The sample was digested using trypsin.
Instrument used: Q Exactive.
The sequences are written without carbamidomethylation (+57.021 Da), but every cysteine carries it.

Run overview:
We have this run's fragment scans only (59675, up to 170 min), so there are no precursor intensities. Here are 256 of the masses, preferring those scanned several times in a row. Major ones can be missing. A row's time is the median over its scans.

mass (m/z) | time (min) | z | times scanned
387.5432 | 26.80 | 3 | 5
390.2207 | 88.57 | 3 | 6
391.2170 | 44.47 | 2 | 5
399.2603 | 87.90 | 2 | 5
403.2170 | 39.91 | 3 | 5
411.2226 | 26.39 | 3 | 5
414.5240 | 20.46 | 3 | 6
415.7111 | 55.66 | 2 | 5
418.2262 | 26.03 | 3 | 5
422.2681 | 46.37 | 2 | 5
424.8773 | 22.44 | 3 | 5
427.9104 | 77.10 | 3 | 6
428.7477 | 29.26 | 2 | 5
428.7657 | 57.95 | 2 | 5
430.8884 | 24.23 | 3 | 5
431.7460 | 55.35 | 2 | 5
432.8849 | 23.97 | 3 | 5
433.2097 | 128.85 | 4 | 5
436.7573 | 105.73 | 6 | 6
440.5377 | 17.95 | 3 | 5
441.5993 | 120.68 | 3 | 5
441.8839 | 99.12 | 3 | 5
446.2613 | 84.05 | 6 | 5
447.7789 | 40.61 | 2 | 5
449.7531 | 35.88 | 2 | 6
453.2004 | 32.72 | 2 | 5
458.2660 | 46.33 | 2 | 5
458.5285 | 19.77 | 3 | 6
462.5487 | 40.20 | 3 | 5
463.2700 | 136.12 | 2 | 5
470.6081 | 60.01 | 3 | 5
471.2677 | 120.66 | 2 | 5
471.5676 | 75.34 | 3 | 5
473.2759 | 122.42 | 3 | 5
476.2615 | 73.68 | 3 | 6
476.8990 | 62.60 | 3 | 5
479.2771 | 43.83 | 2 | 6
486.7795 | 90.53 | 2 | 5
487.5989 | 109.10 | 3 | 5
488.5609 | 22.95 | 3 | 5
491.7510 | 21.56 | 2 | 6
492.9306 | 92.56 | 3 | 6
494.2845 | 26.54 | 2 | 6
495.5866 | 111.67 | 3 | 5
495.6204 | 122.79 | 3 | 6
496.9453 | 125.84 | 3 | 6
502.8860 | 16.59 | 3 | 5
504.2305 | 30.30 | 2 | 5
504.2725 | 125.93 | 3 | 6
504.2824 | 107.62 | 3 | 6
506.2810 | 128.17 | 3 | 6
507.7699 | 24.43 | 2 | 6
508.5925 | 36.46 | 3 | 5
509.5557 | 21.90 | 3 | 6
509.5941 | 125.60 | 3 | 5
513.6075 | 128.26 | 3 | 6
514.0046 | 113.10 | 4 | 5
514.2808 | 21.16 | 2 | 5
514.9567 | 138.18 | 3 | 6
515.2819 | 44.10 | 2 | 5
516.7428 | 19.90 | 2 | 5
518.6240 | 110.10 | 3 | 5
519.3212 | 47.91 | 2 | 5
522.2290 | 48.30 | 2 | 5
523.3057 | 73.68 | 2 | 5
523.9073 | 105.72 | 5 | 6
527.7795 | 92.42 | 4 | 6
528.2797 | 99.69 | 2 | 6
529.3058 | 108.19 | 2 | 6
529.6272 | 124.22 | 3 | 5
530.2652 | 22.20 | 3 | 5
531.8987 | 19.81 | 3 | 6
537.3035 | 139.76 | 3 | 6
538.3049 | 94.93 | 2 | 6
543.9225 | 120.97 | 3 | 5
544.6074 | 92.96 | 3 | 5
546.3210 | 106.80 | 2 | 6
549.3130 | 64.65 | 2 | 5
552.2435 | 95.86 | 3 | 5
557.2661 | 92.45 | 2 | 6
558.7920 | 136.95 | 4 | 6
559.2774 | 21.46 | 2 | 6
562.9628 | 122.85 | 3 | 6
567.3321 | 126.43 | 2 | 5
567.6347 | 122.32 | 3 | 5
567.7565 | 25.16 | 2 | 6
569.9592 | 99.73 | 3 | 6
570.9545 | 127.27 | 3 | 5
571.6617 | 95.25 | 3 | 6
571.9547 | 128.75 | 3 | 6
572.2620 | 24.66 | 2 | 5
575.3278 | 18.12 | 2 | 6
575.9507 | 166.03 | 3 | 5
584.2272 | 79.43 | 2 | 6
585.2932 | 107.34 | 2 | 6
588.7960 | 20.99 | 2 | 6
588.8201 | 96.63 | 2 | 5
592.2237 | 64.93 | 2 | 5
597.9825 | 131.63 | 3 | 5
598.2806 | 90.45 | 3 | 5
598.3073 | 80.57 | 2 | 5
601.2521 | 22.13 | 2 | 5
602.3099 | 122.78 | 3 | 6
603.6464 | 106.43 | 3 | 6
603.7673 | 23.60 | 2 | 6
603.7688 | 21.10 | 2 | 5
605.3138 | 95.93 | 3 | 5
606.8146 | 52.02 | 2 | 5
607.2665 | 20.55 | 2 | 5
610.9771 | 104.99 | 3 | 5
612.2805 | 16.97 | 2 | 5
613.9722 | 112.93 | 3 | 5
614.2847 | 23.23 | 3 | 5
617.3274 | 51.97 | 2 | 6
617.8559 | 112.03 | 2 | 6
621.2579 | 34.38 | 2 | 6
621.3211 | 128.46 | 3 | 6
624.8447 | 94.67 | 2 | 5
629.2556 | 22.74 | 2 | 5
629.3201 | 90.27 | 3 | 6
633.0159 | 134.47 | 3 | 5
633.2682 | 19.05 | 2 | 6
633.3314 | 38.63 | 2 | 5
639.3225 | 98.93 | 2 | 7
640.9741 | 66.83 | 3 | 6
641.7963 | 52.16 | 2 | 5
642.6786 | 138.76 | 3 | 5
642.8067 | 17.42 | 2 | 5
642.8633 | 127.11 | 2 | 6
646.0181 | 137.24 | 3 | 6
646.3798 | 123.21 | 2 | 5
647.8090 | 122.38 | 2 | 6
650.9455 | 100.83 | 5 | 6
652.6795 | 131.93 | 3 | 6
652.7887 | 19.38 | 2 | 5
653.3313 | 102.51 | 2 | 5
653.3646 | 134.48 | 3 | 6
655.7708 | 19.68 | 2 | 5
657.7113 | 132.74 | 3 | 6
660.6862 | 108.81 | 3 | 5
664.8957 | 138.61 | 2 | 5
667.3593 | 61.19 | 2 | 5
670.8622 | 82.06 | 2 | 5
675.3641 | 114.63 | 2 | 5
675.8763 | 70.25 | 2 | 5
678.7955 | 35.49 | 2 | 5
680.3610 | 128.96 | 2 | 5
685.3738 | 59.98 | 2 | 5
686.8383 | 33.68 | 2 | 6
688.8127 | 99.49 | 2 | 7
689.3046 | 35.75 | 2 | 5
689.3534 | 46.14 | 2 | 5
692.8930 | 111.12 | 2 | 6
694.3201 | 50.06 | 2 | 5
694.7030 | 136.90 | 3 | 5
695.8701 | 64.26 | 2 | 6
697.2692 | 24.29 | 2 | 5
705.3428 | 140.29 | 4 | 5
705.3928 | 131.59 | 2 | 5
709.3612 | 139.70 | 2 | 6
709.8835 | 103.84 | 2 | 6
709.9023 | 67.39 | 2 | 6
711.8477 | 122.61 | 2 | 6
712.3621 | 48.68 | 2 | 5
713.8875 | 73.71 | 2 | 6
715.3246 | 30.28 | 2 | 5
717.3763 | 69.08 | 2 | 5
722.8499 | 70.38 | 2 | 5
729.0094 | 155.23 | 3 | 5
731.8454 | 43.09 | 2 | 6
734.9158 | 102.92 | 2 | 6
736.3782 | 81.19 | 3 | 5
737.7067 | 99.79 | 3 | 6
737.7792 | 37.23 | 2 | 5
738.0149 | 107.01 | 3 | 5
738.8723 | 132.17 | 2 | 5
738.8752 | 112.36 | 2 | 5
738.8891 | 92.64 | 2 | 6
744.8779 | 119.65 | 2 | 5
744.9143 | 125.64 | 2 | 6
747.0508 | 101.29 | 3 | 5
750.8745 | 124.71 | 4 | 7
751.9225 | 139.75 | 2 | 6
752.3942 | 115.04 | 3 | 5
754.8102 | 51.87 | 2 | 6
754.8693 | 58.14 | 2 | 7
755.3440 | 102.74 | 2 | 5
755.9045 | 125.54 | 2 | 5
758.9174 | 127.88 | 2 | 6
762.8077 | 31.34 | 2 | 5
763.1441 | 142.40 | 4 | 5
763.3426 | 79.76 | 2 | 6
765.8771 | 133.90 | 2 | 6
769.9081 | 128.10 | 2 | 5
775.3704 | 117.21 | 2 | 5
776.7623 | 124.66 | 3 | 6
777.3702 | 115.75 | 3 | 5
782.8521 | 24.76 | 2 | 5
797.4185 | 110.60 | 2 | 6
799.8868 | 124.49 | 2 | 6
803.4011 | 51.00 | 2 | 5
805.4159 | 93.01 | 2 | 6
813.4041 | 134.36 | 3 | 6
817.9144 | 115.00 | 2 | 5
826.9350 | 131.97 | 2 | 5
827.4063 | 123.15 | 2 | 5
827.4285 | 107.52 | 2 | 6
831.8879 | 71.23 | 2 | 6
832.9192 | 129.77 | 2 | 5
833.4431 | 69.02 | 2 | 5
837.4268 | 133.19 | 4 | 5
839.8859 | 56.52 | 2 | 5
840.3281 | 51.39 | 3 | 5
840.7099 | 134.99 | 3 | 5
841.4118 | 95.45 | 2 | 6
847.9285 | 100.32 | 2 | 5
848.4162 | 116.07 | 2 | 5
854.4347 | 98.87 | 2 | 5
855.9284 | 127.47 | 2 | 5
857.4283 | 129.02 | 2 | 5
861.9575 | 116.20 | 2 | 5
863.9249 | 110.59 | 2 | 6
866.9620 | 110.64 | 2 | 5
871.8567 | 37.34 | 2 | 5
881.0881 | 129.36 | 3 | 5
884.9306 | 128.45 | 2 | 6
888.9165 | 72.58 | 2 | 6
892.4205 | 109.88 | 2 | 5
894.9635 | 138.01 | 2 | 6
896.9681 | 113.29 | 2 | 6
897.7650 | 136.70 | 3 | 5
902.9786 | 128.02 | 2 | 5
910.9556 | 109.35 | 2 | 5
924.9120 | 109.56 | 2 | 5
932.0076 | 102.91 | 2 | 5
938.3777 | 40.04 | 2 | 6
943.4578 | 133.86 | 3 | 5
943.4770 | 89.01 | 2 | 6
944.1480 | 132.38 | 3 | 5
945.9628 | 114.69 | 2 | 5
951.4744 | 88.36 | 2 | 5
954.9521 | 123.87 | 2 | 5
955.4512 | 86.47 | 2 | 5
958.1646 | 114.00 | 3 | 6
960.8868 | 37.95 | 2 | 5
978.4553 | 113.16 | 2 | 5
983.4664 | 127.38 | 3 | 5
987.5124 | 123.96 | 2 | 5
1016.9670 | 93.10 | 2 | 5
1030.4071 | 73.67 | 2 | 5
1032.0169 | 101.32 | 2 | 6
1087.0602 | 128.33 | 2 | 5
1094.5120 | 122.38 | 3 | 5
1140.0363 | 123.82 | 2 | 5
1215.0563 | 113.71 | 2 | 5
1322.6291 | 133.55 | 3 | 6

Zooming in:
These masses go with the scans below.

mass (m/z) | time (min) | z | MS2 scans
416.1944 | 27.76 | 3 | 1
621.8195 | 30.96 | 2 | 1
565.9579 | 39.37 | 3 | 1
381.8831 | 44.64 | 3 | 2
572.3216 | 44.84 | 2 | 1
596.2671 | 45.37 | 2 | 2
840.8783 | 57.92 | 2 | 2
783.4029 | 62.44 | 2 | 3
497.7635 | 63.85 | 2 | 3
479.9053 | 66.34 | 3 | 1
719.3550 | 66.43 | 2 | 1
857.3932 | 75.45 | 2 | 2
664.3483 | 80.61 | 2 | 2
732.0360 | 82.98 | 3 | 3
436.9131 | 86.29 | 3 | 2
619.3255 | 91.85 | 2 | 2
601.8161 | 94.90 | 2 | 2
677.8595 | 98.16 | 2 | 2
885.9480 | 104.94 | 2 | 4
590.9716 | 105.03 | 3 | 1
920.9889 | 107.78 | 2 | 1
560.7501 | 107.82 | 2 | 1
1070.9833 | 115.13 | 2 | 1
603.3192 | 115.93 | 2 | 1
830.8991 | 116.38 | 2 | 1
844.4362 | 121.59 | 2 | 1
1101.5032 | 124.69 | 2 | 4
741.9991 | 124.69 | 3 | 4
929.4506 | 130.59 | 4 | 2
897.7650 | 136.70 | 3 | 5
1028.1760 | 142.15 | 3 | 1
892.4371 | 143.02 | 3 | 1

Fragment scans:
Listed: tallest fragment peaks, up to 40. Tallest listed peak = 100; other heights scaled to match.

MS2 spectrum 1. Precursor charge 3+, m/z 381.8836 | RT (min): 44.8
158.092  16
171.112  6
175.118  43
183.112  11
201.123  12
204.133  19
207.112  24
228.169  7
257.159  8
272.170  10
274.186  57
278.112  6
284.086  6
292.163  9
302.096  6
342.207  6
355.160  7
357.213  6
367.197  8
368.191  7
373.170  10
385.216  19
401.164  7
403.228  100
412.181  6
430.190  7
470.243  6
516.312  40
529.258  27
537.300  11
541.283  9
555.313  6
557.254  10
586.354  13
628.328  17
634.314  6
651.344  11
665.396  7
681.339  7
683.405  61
Peak annotations:
175.118 → y1 +R
274.186 → y2 +V
403.228 → y3 +E
516.312 → y4 +I
228.169 → b2 +VK
357.213 → b3 +E
529.258 → b5 +GD
628.328 → b6 +V
158.092 → y1-NH3
257.159 → y2-NH3
385.216 → y3-H2O
284.086 → internal-EGD-H2O
302.096 → internal-EGD
401.164 → internal-EGDV
430.190 → internal-KEGD
Suggested sequence: VKEGDVIEVR
How sure: 99%

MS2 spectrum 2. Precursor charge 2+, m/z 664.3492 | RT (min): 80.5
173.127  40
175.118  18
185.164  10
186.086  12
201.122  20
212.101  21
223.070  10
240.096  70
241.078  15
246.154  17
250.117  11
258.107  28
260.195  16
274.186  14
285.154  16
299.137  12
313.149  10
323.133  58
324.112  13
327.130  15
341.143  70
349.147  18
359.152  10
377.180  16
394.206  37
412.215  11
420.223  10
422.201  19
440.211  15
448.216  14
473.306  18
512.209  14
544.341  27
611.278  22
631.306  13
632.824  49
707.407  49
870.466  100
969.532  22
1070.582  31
Peak annotations:
260.195 → y2 +LK
473.306 → y4 +NV
544.341 → y5 +A
707.407 → y6 +Y
870.466 → y7 +Y
969.532 → y8 +V
1070.582 → y9 +T
258.107 → b2 +EQ
359.152 → b3 +T
240.096 → b2-H2O
241.078 → b2-NH3
341.143 → b3-H2O
440.211 → b4-H2O
173.127 → internal-TV-CO
186.086 → internal-AN
201.122 → internal-TV
285.154 → internal-ANV
299.137 → internal-YY-CO
327.130 → internal-YY
349.147 → internal-YAN
448.216 → internal-YANV
512.209 → internal-YYAN
Suggested sequence: EQTVYYANVLK
How sure: 99%

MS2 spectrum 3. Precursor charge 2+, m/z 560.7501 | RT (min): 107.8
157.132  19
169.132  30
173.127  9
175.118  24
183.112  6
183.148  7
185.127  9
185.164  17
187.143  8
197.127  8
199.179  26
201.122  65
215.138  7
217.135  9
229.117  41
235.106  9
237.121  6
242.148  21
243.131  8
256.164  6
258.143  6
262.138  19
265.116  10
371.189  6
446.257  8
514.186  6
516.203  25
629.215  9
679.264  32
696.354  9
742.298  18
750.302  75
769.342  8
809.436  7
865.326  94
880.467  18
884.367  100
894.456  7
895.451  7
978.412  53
Peak annotations:
237.121 → y2 +FA
516.203 → y5 +AAD(na)
679.264 → y6 +Y
750.302 → y7 +A
865.326 → y8 +D
978.412 → y9 +L
256.164 → b3 +AAL
371.189 → b4 +D
884.367 → b9
157.132 → internal-AL-CO
185.127 → internal-AL
201.122 → internal-LD-CO
229.117 → internal-LD
235.106 → internal-AY
Suggested sequence: AALDAYAADFA, carrying a sodium ion in place of a proton (+21.982 Da) at an undetermined site
How sure: 90%

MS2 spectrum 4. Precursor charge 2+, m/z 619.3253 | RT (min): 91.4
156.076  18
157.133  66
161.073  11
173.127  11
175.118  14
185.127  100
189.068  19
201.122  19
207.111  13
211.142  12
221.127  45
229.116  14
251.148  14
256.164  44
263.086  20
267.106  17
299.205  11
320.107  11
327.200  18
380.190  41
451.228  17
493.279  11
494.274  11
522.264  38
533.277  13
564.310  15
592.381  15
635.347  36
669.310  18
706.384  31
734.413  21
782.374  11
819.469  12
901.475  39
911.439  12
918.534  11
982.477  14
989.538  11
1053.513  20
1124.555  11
Peak annotations:
263.086 → y2 +DE
320.107 → y3 +G
669.310 → y6 +HIV
911.439 → y8 +IE
982.477 → y9 +A
1053.513 → y10 +A
1124.555 → y11 +A
185.127 → b2 +LA
256.164 → b3 +A
327.200 → b4 +A
706.384 → b7 +IEH
819.469 → b8 +I
918.534 → b9 +V
157.133 → a2
299.205 → a4
251.148 → internal-HI
267.106 → internal-EH
380.190 → internal-IEH
451.228 → internal-AIEH
Suggested sequence: LAAAIEHIVGDE
How sure: 99%

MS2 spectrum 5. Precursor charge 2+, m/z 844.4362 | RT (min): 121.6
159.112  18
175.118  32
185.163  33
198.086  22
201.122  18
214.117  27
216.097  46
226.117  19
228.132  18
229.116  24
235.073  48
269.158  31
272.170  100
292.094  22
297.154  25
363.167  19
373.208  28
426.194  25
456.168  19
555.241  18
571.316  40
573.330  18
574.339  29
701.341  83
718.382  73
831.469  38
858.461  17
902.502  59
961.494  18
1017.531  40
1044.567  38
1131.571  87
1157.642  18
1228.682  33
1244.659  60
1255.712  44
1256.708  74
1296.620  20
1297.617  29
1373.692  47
Peak annotations:
175.118 → y1 +R
272.170 → y2 +P
571.316 → y5 +GLE
718.382 → y6 +F
831.469 → y7 +I
902.502 → y8 +A
1017.531 → y9 +D
1131.571 → y10 +N
1244.659 → y11 +L
1373.692 → y12 +E
216.097 → b3 +AGS
198.086 → b3-H2O
297.154 → b4-H2O
426.194 → b5-H2O
201.122 → internal-VE-CO
228.132 → internal-LN
229.116 → internal-VE
Suggested sequence: AGSVELNDAIFGLEPR
How sure: 99%

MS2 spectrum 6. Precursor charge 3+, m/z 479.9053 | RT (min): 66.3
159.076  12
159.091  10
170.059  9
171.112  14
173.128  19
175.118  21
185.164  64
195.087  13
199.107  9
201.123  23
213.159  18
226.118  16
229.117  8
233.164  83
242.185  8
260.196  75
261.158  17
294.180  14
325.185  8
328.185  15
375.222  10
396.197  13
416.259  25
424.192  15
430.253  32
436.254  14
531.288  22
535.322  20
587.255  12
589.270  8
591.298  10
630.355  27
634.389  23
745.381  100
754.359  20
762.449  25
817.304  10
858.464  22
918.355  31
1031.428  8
Peak annotations:
260.196 → y2 +IK
375.222 → y3 +D
591.298 → y5 +TD
754.359 → y6 +Y
589.270 → y11++
261.158 → b2 +FL
242.185 → y2-H2O
233.164 → a2
Suggested sequence: FLTGAGHYTDDIK
How sure: 90%

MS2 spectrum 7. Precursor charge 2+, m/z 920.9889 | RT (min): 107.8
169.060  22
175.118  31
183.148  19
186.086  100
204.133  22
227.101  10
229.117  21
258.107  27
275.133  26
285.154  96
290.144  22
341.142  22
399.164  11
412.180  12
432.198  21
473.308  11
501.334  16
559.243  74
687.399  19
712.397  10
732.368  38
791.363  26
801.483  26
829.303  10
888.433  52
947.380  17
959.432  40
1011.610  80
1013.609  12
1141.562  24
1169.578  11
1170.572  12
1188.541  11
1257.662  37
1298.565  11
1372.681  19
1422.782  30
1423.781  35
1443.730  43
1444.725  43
Peak annotations:
204.133 → y2 +GK
501.334 → y5 +LAL
687.399 → y7 +GE
1257.662 → y13
1372.681 → y14 +D
1443.730 → y15 +A
186.086 → b2 +GQ
285.154 → b3 +V
169.060 → b2-NH3
341.142 → internal-ADGP
1444.725 → y15 13C
Suggested sequence: GQVIADGPSTDLGELALGK
How sure: 90%

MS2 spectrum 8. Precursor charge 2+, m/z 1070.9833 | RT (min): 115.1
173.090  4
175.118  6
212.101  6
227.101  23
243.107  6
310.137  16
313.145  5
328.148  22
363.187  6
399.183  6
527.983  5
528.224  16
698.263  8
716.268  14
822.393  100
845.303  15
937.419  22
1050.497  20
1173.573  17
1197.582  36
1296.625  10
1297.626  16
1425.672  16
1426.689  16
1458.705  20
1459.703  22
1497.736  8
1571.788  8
Peak annotations:
363.187 → y3 +SEK
822.393 → y7
937.419 → y8 +D
1050.497 → y9 +L
1197.582 → y10 +F
1296.625 → y11 +V
1425.672 → y12 +E
716.268 → b7
845.303 → b8 +E
698.263 → b7-H2O
173.090 → internal-TA
212.101 → internal-PN
227.101 → internal-PE
310.137 → internal-PET-H2O
328.148 → internal-PET
399.183 → internal-PETA
528.224 → internal-PETAE
Suggested sequence: DSDPETAEVFLDPNTFSEK
How sure: 90%

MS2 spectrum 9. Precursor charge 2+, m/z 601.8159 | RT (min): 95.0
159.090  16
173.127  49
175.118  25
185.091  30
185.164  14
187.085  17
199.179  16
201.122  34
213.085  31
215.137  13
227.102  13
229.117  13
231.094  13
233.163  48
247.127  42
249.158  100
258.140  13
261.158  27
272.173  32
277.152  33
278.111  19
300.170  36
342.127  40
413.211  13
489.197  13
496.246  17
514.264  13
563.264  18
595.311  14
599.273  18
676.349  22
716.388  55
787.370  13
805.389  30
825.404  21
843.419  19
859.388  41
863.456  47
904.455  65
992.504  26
Peak annotations:
247.127 → y2 +LD
201.122 → b2 +TV
258.140 → b3 +G
514.264 → b6 +AGQ
843.419 → b9 +VTE
229.117 → y2-H2O
496.246 → b6-H2O
595.311 → b7-H2O
825.404 → b9-H2O
173.127 → a2
Suggested sequence: TVGAGQVTEILD
How sure: 85%

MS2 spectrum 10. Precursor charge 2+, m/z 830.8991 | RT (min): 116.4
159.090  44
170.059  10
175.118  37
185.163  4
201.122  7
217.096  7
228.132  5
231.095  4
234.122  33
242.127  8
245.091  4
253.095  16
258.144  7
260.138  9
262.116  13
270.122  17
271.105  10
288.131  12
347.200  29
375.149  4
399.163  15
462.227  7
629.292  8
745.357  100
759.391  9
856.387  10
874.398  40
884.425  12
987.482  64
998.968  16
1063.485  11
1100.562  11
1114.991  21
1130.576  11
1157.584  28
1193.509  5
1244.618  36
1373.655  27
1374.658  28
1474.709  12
Peak annotations:
175.118 → y1 +R
347.200 → y3 +TA
462.227 → y4 +D
745.357 → y6 +PW
874.398 → y7 +E
987.482 → y8 +L
1100.562 → y9 +I
1157.584 → y10 +G
1244.618 → y11 +S
1373.655 → y12 +E
1474.709 → y13 +T
288.131 → b2 +WT
856.387 → y7-H2O
270.122 → b2-H2O
399.163 → b3-H2O
260.138 → a2
231.095 → internal-TE
258.144 → internal-SGI
375.149 → internal-TESG
159.090 → imm(W)
1374.658 → y12 13C
Suggested sequence: WTESGILEPWDTAR
How sure: 99%

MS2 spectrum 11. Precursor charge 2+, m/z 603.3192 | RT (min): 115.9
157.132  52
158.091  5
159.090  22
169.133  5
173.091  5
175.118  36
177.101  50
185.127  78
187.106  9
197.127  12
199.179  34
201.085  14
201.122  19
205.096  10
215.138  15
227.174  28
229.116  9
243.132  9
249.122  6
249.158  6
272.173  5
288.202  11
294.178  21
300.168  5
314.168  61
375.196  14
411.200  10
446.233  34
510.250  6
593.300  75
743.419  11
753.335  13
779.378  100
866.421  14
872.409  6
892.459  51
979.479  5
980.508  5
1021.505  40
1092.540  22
Peak annotations:
175.118 → y1 +R
375.196 → y3 +AE
446.233 → y4 +A
593.300 → y5 +F
779.378 → y6 +W
892.459 → y7 +L
1021.505 → y8 +E
1092.540 → y9 +A
185.127 → b2 +LA
314.168 → b3 +E
158.091 → y1-NH3
157.132 → a2
173.091 → internal-AE-CO
201.085 → internal-AE
215.138 → internal-EL-CO
243.132 → internal-EL
272.173 → internal-LW-CO
300.168 → internal-LW
159.090 → imm(W)
Suggested sequence: LAELWFAAER
How sure: 99%

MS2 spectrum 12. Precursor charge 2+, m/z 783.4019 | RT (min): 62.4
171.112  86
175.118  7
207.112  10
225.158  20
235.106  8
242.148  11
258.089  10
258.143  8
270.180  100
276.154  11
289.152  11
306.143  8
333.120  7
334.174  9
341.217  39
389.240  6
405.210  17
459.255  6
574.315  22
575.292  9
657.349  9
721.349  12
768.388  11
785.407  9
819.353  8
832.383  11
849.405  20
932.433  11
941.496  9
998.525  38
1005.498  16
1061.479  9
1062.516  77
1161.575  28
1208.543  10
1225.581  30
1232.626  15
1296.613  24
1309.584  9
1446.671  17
Peak annotations:
276.154 → y2 +EK
389.240 → y3 +L
574.315 → y5 +GQ
721.349 → y6 +M(ox)
849.405 → y7 +Q
1005.498 → y9 +GV
1062.516 → y10 +G
1225.581 → y11 +Y
1296.613 → y12 +A
171.112 → b2 +AV
270.180 → b3 +V
341.217 → b4 +A
258.143 → y2-H2O
657.349 → y6-CH4SO
785.407 → y7-CH4SO
832.383 → y7-NH3
941.496 → y9-CH4SO
998.525 → y10-CH4SO
1208.543 → y11-NH3
1232.626 → y12-CH4SO
207.112 → internal-AY-CO
235.106 → internal-AY
242.148 → internal-QL
333.120 → internal-QM(ox)G
334.174 → internal-VAY
Suggested sequence: AVVAYGGVQM(ox)GQLEK
How sure: 99%

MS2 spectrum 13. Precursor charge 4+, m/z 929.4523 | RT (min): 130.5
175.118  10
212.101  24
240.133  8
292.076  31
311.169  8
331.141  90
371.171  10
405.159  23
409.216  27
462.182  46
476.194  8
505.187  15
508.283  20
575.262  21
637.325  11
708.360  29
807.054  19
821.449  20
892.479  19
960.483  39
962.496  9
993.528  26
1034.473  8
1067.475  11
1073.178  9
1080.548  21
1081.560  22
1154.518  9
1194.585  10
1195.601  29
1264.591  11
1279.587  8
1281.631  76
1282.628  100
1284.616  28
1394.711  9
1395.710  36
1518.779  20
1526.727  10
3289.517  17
Peak annotations: nothing assigned
Suggested sequence: no peptide assigned

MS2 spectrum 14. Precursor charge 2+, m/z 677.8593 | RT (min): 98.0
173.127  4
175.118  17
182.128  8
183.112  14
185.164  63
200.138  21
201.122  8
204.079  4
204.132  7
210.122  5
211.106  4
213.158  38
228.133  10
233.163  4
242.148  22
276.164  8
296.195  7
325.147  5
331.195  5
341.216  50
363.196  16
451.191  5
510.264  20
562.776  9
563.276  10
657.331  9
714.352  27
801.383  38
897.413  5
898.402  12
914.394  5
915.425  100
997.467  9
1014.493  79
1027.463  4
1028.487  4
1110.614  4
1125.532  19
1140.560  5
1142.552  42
Peak annotations:
175.118 → y1 +R
276.164 → y2 +T
363.196 → y3 +S
510.264 → y4 +F
657.331 → y5 +F
714.352 → y6 +G
801.383 → y7 +S
915.425 → y8 +N
1014.493 → y9 +V
1142.552 → y10 +Q
213.158 → b2 +VL
341.216 → b3 +Q
897.413 → y8-H2O
898.402 → y8-NH3
997.467 → y9-NH3
1125.532 → y10-NH3
562.776 → y10-H2O++
185.164 → a2
200.138 → internal-QV-CO
228.133 → internal-QV
242.148 → internal-LQ
563.276 → y10-H2O++ 13C
Suggested sequence: VLQVNSGFFSTR
How sure: 99%

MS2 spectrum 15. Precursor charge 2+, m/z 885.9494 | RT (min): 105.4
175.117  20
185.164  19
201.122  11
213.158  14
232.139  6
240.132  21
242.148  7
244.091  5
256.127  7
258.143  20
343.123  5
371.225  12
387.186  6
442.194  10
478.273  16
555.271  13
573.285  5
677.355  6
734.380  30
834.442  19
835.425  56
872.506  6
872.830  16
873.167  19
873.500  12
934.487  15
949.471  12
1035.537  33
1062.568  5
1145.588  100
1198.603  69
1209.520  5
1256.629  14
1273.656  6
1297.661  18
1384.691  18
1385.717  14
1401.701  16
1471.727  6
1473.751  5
Peak annotations:
175.117 → y1 +R
677.355 → y5
734.380 → y6 +G
835.425 → y7 +T
934.487 → y8 +V
1035.537 → y9 +T
1198.603 → y10 +Y
1297.661 → y11 +V
1384.691 → y12 +S
1471.727 → y13 +S
387.186 → b4
573.285 → b6 +SV
555.271 → b6-H2O
201.122 → internal-IS
256.127 → internal-TGP
Suggested sequence: ADISSVYTVTGPLYER
How sure: 99%
Probably co-isolated: ASVLQQPVENIDFVGR [z=2] - y2 232.139, b3 258.143, b4 371.225, y4 478.273, y8 949.471, y10 1145.588, y12 1401.701

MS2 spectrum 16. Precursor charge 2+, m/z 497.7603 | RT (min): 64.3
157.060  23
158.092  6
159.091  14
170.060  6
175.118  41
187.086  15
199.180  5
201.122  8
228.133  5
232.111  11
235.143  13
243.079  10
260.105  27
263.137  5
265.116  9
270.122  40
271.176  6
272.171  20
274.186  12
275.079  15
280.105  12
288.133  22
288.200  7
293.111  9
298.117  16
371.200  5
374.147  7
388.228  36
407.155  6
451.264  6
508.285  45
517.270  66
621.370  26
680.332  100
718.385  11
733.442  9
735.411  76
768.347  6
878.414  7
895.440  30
Peak annotations:
175.118 → y1 +R
288.200 → y2 +L
451.264 → y3 +Y
508.285 → y4 +G
621.370 → y5 +L
735.411 → y6 +N
895.440 → y7 +C
260.105 → b2 +VC
374.147 → b3 +N
158.092 → y1-NH3
271.176 → y2-NH3
718.385 → y6-NH3
878.414 → y7-NH3
232.111 → a2
Suggested sequence: VCNLGYLR
How sure: 99%

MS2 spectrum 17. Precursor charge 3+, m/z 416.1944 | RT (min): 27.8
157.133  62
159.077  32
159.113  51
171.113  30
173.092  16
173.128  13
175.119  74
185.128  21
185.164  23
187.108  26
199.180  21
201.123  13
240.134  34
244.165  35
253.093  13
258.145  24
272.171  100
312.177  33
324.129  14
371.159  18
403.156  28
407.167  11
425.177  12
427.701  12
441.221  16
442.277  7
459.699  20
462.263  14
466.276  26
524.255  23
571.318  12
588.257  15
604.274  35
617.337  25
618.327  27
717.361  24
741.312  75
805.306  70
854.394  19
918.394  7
Peak annotations:
175.119 → y1 +R
312.177 → y2 +H
441.221 → y3 +E
588.257 → y4 +M(ox)
805.306 → y6 +GC
403.156 → y6++
918.394 → y7 +L
459.699 → y7++
159.077 → b2 +AS
258.145 → b3 +V
524.255 → y4-CH4SO
741.312 → y6-CH4SO
371.159 → y6-CH4SO++
854.394 → y7-CH4SO
427.701 → y7-CH4SO++
240.134 → b3-H2O
Suggested sequence: ASVALGCM(ox)EHR
How sure: 99%

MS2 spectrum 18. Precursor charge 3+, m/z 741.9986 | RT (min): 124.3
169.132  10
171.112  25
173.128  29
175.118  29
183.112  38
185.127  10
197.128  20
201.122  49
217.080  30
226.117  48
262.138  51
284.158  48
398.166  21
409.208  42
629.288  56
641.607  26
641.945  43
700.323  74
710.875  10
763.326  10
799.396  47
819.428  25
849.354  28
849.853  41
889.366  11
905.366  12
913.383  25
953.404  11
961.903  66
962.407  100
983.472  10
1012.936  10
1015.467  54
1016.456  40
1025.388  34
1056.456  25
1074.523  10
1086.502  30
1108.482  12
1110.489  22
Peak annotations: nothing assigned
Suggested sequence: unknown

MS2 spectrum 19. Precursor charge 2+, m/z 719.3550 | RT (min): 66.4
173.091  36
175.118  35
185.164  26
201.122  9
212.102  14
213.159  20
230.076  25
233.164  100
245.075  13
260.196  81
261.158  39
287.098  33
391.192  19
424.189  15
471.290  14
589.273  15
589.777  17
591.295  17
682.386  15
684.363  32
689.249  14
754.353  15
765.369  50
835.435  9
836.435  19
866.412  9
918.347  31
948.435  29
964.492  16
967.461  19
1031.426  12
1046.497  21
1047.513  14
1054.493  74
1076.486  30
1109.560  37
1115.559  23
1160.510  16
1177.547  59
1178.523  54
Same neutral mass as scan 6, at another charge and at about the same time. The peaks in common include that scan's b2, y2, y5, y6 and y11++.
Peak annotations:
260.196 → y2 +IK
591.295 → y5 +TDD
754.353 → y6 +Y
948.435 → y8 +GH
1076.486 → y10 +GA
1177.547 → y11 +T
589.273 → y11++
261.158 → b2 +FL
233.164 → a2
589.777 → y11++ 13C
Suggested sequence: FLTGAGHYTDDIK
How sure: 99%

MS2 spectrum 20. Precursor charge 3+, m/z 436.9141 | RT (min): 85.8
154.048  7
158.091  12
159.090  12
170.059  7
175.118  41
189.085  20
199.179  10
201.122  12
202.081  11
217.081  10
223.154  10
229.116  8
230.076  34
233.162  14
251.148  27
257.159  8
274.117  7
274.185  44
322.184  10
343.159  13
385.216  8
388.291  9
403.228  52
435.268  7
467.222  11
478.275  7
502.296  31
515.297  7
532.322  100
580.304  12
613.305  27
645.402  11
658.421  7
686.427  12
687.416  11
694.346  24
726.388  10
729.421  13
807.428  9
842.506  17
Peak annotations:
175.118 → y1 +R
274.185 → y2 +V
403.228 → y3 +E
502.296 → y4 +V
729.421 → y6 +NI
842.506 → y7 +L
217.081 → b2 +SE
467.222 → b4 +LH
580.304 → b5 +L
694.346 → b6 +N
807.428 → b7 +I
158.091 → y1-NH3
257.159 → y2-NH3
385.216 → y3-H2O
189.085 → a2
201.122 → internal-VE-CO
223.154 → internal-LH-CO
229.116 → internal-VE
251.148 → internal-LH
478.275 → internal-LHLN
Suggested sequence: SELHLNIVEVR
How sure: 99%

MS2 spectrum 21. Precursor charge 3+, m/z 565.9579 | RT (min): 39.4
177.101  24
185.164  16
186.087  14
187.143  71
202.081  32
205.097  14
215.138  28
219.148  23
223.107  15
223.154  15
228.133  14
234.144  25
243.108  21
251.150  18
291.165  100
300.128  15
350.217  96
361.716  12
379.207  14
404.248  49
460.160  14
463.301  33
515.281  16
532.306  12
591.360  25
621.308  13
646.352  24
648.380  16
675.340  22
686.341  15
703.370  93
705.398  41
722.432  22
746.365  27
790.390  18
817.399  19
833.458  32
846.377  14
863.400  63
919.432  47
Peak annotations:
234.144 → y2 +SK
291.165 → y3 +G
404.248 → y4 +I
532.306 → y5 +Q
646.352 → y6 +N
703.370 → y7 +G
863.400 → y8 +C
463.301 → b4
591.360 → b5 +Q
648.380 → b6 +G
705.398 → b7 +G
833.458 → b8 +Q
515.281 → y5-NH3
686.341 → y7-NH3
846.377 → y8-NH3
186.087 → internal-QG
223.154 → internal-LH-CO
228.133 → internal-VQ
243.108 → internal-NQ
251.150 → internal-LH
300.128 → internal-GNQ
350.217 → internal-LHV
460.160 → internal-QCGN
Suggested sequence: ILHVQGGQCGNQIGSK
How sure: 99%

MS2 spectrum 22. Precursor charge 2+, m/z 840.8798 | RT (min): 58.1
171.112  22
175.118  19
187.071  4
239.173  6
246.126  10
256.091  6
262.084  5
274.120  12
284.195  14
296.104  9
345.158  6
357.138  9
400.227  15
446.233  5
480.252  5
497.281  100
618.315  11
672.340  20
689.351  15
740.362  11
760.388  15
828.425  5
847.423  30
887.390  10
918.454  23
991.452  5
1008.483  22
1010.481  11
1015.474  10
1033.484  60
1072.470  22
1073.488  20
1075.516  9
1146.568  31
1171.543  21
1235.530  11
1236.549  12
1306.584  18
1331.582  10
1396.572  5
Peak annotations:
175.118 → y1 +R
446.233 → y4 +AAE
618.315 → y6 +TA
689.351 → y7 +A
760.388 → y8 +A
847.423 → y9 +S
918.454 → y10 +A
1033.484 → y11 +D
1146.568 → y12 +I
1306.584 → y13 +C
187.071 → b2 +AD
1015.474 → y11-H2O
256.091 → b3-H2O
357.138 → b4-H2O
246.126 → internal-CI-CO
262.084 → internal-TC
274.120 → internal-CI
Suggested sequence: ADSTCIDASAATAAAER
How sure: 99%

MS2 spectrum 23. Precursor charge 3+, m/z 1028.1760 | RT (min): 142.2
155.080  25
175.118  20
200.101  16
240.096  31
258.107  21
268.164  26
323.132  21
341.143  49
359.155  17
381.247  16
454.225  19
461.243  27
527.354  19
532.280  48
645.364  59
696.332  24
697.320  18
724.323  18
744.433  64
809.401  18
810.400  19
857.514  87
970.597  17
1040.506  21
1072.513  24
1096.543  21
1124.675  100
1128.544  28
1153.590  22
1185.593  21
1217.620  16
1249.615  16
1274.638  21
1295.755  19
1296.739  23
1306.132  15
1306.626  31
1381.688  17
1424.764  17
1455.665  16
Peak annotations:
175.118 → y1 +R
461.243 → y4 +ATN
532.280 → y5 +A
645.364 → y6 +I
744.433 → y7 +V
857.514 → y8 +I
970.597 → y9 +I
1124.675 → y11 +PG
1424.764 → y14 +EGN
1128.544 → y21++
1306.132 → y24++ +NQI
258.107 → b2 +EQ
359.155 → b3 +T
1096.543 → y21-CH4SO++
240.096 → b2-H2O
341.143 → b3-H2O
454.225 → b4-H2O
696.332 → b6-H2O
809.401 → b7-H2O
810.400 → b7-NH3
155.080 → internal-PG
268.164 → internal-PGI
381.247 → internal-PGII
1306.626 → y24++ 13C
Suggested sequence: EQTLNQILTEM(ox)DGFEGNPGIIVIAATNR with a sodium ion in place of a proton (+21.982 Da) (unlocalised)
How sure: 90%

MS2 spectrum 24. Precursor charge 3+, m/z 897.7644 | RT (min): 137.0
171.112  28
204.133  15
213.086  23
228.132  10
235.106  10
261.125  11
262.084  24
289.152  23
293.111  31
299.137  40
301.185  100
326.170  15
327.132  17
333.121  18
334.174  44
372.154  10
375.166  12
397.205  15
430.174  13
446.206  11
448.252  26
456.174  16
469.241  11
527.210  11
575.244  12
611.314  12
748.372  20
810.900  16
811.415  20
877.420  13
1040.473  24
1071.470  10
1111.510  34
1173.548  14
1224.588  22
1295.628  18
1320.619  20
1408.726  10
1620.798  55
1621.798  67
Peak annotations:
204.133 → y2 +GK
301.185 → y3 +P
448.252 → y4 +F
611.314 → y5 +Y
748.372 → y6 +H
877.420 → y7 +E
1040.473 → y8 +Y
1111.510 → y9 +A
1224.588 → y10 +L
1295.628 → y11 +A
1408.726 → y12 +L
1620.798 → y14 +PD
810.900 → y14++
171.112 → b2 +VA
334.174 → b3 +Y
1071.470 → b9
213.086 → internal-PD
235.106 → internal-AY
261.125 → internal-LM(ox)
262.084 → internal-M(ox)N
293.111 → internal-YE
299.137 → internal-YY-CO
326.170 → internal-PDL
327.132 → internal-YY
333.121 → internal-M(ox)NA
375.166 → internal-LM(ox)N
397.205 → internal-APDL
430.174 → internal-M(ox)NAP
446.206 → internal-LM(ox)NA
456.174 → internal-YYE
527.210 → internal-AYYE
1621.798 → y14 13C
Suggested sequence: VAYYELM(ox)NAPDLALAYEHYFPGK
How sure: 99%

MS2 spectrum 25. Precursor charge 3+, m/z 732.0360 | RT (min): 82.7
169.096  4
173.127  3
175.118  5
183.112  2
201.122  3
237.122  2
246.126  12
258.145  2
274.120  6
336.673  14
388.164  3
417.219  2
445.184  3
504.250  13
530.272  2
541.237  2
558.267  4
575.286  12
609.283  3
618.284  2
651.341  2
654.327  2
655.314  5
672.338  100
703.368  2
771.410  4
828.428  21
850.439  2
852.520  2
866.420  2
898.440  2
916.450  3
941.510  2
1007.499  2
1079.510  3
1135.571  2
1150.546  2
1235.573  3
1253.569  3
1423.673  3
Peak annotations:
175.118 → y1 +R
417.219 → y4 +GNA
504.250 → y5 +S
575.286 → y6 +A
672.338 → y7 +P
336.673 → y7++
771.410 → y8 +V
828.428 → y9 +G
941.510 → y10 +L
274.120 → b2 +CL
388.164 → b3 +N
445.184 → b4 +G
558.267 → b5 +L
916.450 → b8 +KET
1079.510 → b9 +Y
1253.569 → b11 +SS
1423.673 → b13 +LG
654.327 → y7-H2O
655.314 → y7-NH3
541.237 → b5-NH3
898.440 → b8-H2O
1235.573 → b11-H2O
618.284 → b11-H2O++
246.126 → a2
530.272 → a5
169.096 → internal-PA
173.127 → internal-SL-CO
183.112 → internal-SL-H2O
201.122 → internal-SL
258.145 → internal-KE
Suggested sequence: CLNGLKETYSSLGVPASGNAR
How sure: 99%

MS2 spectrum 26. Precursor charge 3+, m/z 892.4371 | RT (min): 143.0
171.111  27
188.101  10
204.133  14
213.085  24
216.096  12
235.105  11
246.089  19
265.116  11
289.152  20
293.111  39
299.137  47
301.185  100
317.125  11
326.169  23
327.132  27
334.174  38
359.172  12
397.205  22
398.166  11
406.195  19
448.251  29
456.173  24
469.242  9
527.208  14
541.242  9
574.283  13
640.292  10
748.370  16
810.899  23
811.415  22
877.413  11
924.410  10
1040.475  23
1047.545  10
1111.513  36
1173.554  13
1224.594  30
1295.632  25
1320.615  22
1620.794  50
Compared with scan 24, the neutral mass is about 15.98 Da lighter. Recurring here: scan 24's y6, y7, y8, y9, y10, y11, y14 and y14++.
Peak annotations:
204.133 → y2 +GK
301.185 → y3 +P
448.251 → y4 +F
748.370 → y6 +HY
877.413 → y7 +E
1040.475 → y8 +Y
1111.513 → y9 +A
1224.594 → y10 +L
1295.632 → y11 +A
1620.794 → y14 +PDL
810.899 → y14++
171.111 → b2 +VA
334.174 → b3 +Y
213.085 → internal-PD
235.105 → internal-AY
246.089 → internal-MN
265.116 → internal-YE-CO
293.111 → internal-YE
299.137 → internal-YY-CO
317.125 → internal-MNA
326.169 → internal-PDL
327.132 → internal-YY
359.172 → internal-LMN
397.205 → internal-APDL
398.166 → internal-AYY
406.195 → internal-YEL
456.173 → internal-YYE
527.208 → internal-AYYE
Suggested sequence: VAYYELMNAPDLALAYEHYFPGK
How sure: 99%

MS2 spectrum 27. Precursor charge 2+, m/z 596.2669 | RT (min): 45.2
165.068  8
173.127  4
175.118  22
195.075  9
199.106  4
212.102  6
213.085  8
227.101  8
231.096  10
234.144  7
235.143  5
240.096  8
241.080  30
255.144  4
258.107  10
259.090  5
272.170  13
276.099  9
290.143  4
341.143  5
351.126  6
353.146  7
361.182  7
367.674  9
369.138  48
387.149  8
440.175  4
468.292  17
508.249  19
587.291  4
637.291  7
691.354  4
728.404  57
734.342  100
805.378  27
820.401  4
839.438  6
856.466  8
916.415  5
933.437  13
Peak annotations:
175.118 → y1 +R
290.143 → y2 +D
361.182 → y3 +A
508.249 → y4 +F
637.291 → y5 +E
734.342 → y6 +P
367.674 → y6++
805.378 → y7 +A
933.437 → y8 +Q
259.090 → b2 +EE
387.149 → b3 +Q
916.415 → y8-NH3
241.080 → b2-H2O
369.138 → b3-H2O
440.175 → b4-H2O
231.096 → a2
199.106 → internal-PE-CO
227.101 → internal-PE
240.096 → internal-EQ-H2O
258.107 → internal-EQ
Suggested sequence: EEQAPEFADR
How sure: 99%

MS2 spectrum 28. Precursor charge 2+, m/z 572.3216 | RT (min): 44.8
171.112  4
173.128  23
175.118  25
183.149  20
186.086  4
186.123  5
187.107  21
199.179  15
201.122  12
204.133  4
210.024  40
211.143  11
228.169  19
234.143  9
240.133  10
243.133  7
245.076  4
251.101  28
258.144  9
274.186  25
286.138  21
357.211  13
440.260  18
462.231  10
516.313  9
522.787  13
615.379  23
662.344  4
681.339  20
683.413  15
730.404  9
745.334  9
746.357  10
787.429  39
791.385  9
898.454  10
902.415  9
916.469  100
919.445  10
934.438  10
The same neutral mass as scan 1, at another charge and at about the same time. The peaks in common include that scan's b2, b3, y1, y2 and y4.
Peak annotations:
175.118 → y1 +R
274.186 → y2 +V
516.313 → y4 +IE
615.379 → y5 +V
730.404 → y6 +D
787.429 → y7 +G
916.469 → y8 +E
522.787 → y9++ +K
228.169 → b2 +VK
357.211 → b3 +E
898.454 → y8-H2O
211.143 → b2-NH3
240.133 → internal-KE-H2O
243.133 → internal-IE
258.144 → internal-KE
Suggested sequence: VKEGDVIEVR
How sure: 99%

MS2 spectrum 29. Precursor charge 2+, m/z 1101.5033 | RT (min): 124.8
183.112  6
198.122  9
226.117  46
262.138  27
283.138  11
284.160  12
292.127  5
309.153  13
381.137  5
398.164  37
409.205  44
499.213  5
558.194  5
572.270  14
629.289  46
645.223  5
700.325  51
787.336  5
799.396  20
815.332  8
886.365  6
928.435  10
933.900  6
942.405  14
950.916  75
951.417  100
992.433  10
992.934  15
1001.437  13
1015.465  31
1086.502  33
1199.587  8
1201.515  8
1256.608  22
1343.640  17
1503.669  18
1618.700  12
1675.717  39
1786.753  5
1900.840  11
Peak annotations:
262.138 → y2 +DK
409.205 → y3 +F
572.270 → y4 +Y
629.289 → y5 +G
700.325 → y6 +A
799.396 → y7 +V
928.435 → y8 +E
1015.465 → y9 +S
1086.502 → y10 +A
1199.587 → y11 +L
1256.608 → y12 +G
1343.640 → y13 +S
1503.669 → y14 +C
1618.700 → y15 +D
1675.717 → y16 +G
1900.840 → y18 +PQ
950.916 → y18++
1001.437 → y19++ +T
1786.753 → y17-NH3
942.405 → y18-NH3++
992.433 → y19-H2O++
992.934 → y19-NH3++
183.112 → b2-H2O
284.160 → b3-H2O
198.122 → internal-PQ-CO
226.117 → internal-PQ
283.138 → internal-PQG
292.127 → internal-AGY
398.164 → internal-PQGD
558.194 → internal-PQGDC
645.223 → internal-PQGDCS
951.417 → y18++ 13C
Suggested sequence: LSTPQGDCSGLASEVAGYFDK
How sure: 99%

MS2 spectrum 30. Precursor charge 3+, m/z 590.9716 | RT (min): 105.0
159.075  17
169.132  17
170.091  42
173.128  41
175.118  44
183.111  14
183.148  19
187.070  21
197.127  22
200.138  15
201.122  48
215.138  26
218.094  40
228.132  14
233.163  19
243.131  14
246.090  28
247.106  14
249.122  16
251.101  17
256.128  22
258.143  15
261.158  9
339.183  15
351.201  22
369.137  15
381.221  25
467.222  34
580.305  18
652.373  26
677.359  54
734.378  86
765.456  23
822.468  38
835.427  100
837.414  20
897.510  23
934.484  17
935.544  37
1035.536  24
The same neutral mass as scan 15, at another charge and at about the same time. Shared peaks include that scan's y1, y5, y6, y7, y8 and y9.
Peak annotations:
175.118 → y1 +R
467.222 → y3 +YE
580.305 → y4 +L
677.359 → y5 +P
339.183 → y5++
734.378 → y6 +G
835.427 → y7 +T
934.484 → y8 +V
1035.536 → y9 +T
187.070 → b2 +AD
159.075 → a2
173.128 → internal-IS-CO
183.111 → internal-IS-H2O
201.122 → internal-IS
256.128 → internal-TGP
258.143 → internal-VTG
Suggested sequence: ADISSVYTVTGPLYER
How sure: 90%

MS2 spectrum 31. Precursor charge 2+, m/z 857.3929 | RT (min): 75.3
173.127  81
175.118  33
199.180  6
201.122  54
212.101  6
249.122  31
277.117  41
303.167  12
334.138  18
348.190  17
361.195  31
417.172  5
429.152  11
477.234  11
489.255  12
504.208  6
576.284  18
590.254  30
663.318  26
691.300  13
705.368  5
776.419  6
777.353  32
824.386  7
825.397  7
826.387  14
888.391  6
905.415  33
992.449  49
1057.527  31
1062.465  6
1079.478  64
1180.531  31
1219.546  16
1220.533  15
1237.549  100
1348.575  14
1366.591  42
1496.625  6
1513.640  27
Peak annotations:
175.118 → y1 +R
361.195 → y2 +W
489.255 → y3 +Q
576.284 → y4 +S
663.318 → y5 +S
777.353 → y6 +N
905.415 → y7 +Q
992.449 → y8 +S
1079.478 → y9 +S
1180.531 → y10 +T
1237.549 → y11 +G
1366.591 → y12 +E
1513.640 → y13 +F
201.122 → b2 +SI
348.190 → b3 +F
477.234 → b4 +E
888.391 → y7-NH3
1062.465 → y9-NH3
1219.546 → y11-H2O
1220.533 → y11-NH3
1348.575 → y12-H2O
1496.625 → y13-NH3
173.127 → a2
249.122 → internal-FE-CO
277.117 → internal-FE
334.138 → internal-FEG
417.172 → internal-SSQN
Suggested sequence: SIFEGTSSQNSSQWR
How sure: 99%

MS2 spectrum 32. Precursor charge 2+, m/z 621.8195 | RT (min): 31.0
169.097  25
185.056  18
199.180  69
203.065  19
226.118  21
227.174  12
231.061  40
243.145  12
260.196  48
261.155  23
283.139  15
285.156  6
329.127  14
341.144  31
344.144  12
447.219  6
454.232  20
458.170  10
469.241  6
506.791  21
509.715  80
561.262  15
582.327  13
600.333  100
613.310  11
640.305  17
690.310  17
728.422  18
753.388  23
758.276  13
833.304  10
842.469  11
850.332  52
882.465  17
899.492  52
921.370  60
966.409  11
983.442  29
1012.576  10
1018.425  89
Peak annotations:
260.196 → y2 +IK
600.333 → y5 +PQD
728.422 → y6 +K
842.469 → y7 +N
899.492 → y8 +G
1012.576 → y9 +L
506.791 → y9++
231.061 → b2 +DD
344.144 → b3 +L
983.442 → b9
582.327 → y5-H2O
882.465 → y8-NH3
966.409 → b9-NH3
203.065 → a2
613.310 → precursor-NH3++
285.156 → internal-LGN
341.144 → internal-PQD
469.241 → internal-KPQD
Suggested sequence: DDLGNKPQDIK
How sure: 99%

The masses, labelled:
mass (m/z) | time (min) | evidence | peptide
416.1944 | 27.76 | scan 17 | ASVALGCM(ox)EHR
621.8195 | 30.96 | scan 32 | DDLGNKPQDIK
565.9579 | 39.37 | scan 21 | ILHVQGGQCGNQIGSK
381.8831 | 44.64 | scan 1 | VKEGDVIEVR
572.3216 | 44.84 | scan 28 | VKEGDVIEVR
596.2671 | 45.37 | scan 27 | EEQAPEFADR
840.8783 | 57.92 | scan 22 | ADSTCIDASAATAAAER
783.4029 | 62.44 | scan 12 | AVVAYGGVQM(ox)GQLEK
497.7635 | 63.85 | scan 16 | VCNLGYLR
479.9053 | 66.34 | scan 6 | FLTGAGHYTDDIK
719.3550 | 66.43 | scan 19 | FLTGAGHYTDDIK
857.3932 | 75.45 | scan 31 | SIFEGTSSQNSSQWR
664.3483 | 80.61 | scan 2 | EQTVYYANVLK
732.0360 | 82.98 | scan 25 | CLNGLKETYSSLGVPASGNAR
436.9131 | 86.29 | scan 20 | SELHLNIVEVR
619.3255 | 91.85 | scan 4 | LAAAIEHIVGDE
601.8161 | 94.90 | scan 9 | TVGAGQVTEILD
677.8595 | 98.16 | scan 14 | VLQVNSGFFSTR
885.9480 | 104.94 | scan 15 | ADISSVYTVTGPLYER
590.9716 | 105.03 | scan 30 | ADISSVYTVTGPLYER
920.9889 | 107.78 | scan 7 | GQVIADGPSTDLGELALGK
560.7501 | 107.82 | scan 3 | AALDAYAADFA with a sodium ion in place of a proton (+21.982 Da); the site is not settled
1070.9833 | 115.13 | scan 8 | DSDPETAEVFLDPNTFSEK
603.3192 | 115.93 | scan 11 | LAELWFAAER
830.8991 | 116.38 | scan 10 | WTESGILEPWDTAR
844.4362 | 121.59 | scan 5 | AGSVELNDAIFGLEPR
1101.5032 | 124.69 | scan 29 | LSTPQGDCSGLASEVAGYFDK
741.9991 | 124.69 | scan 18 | not assigned
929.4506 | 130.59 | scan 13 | not assigned
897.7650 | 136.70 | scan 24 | VAYYELM(ox)NAPDLALAYEHYFPGK
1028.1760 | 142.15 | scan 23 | EQTLNQILTEM(ox)DGFEGNPGIIVIAATNR with a sodium ion in place of a proton (+21.982 Da) (unlocalised)
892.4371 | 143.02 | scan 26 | VAYYELMNAPDLALAYEHYFPGK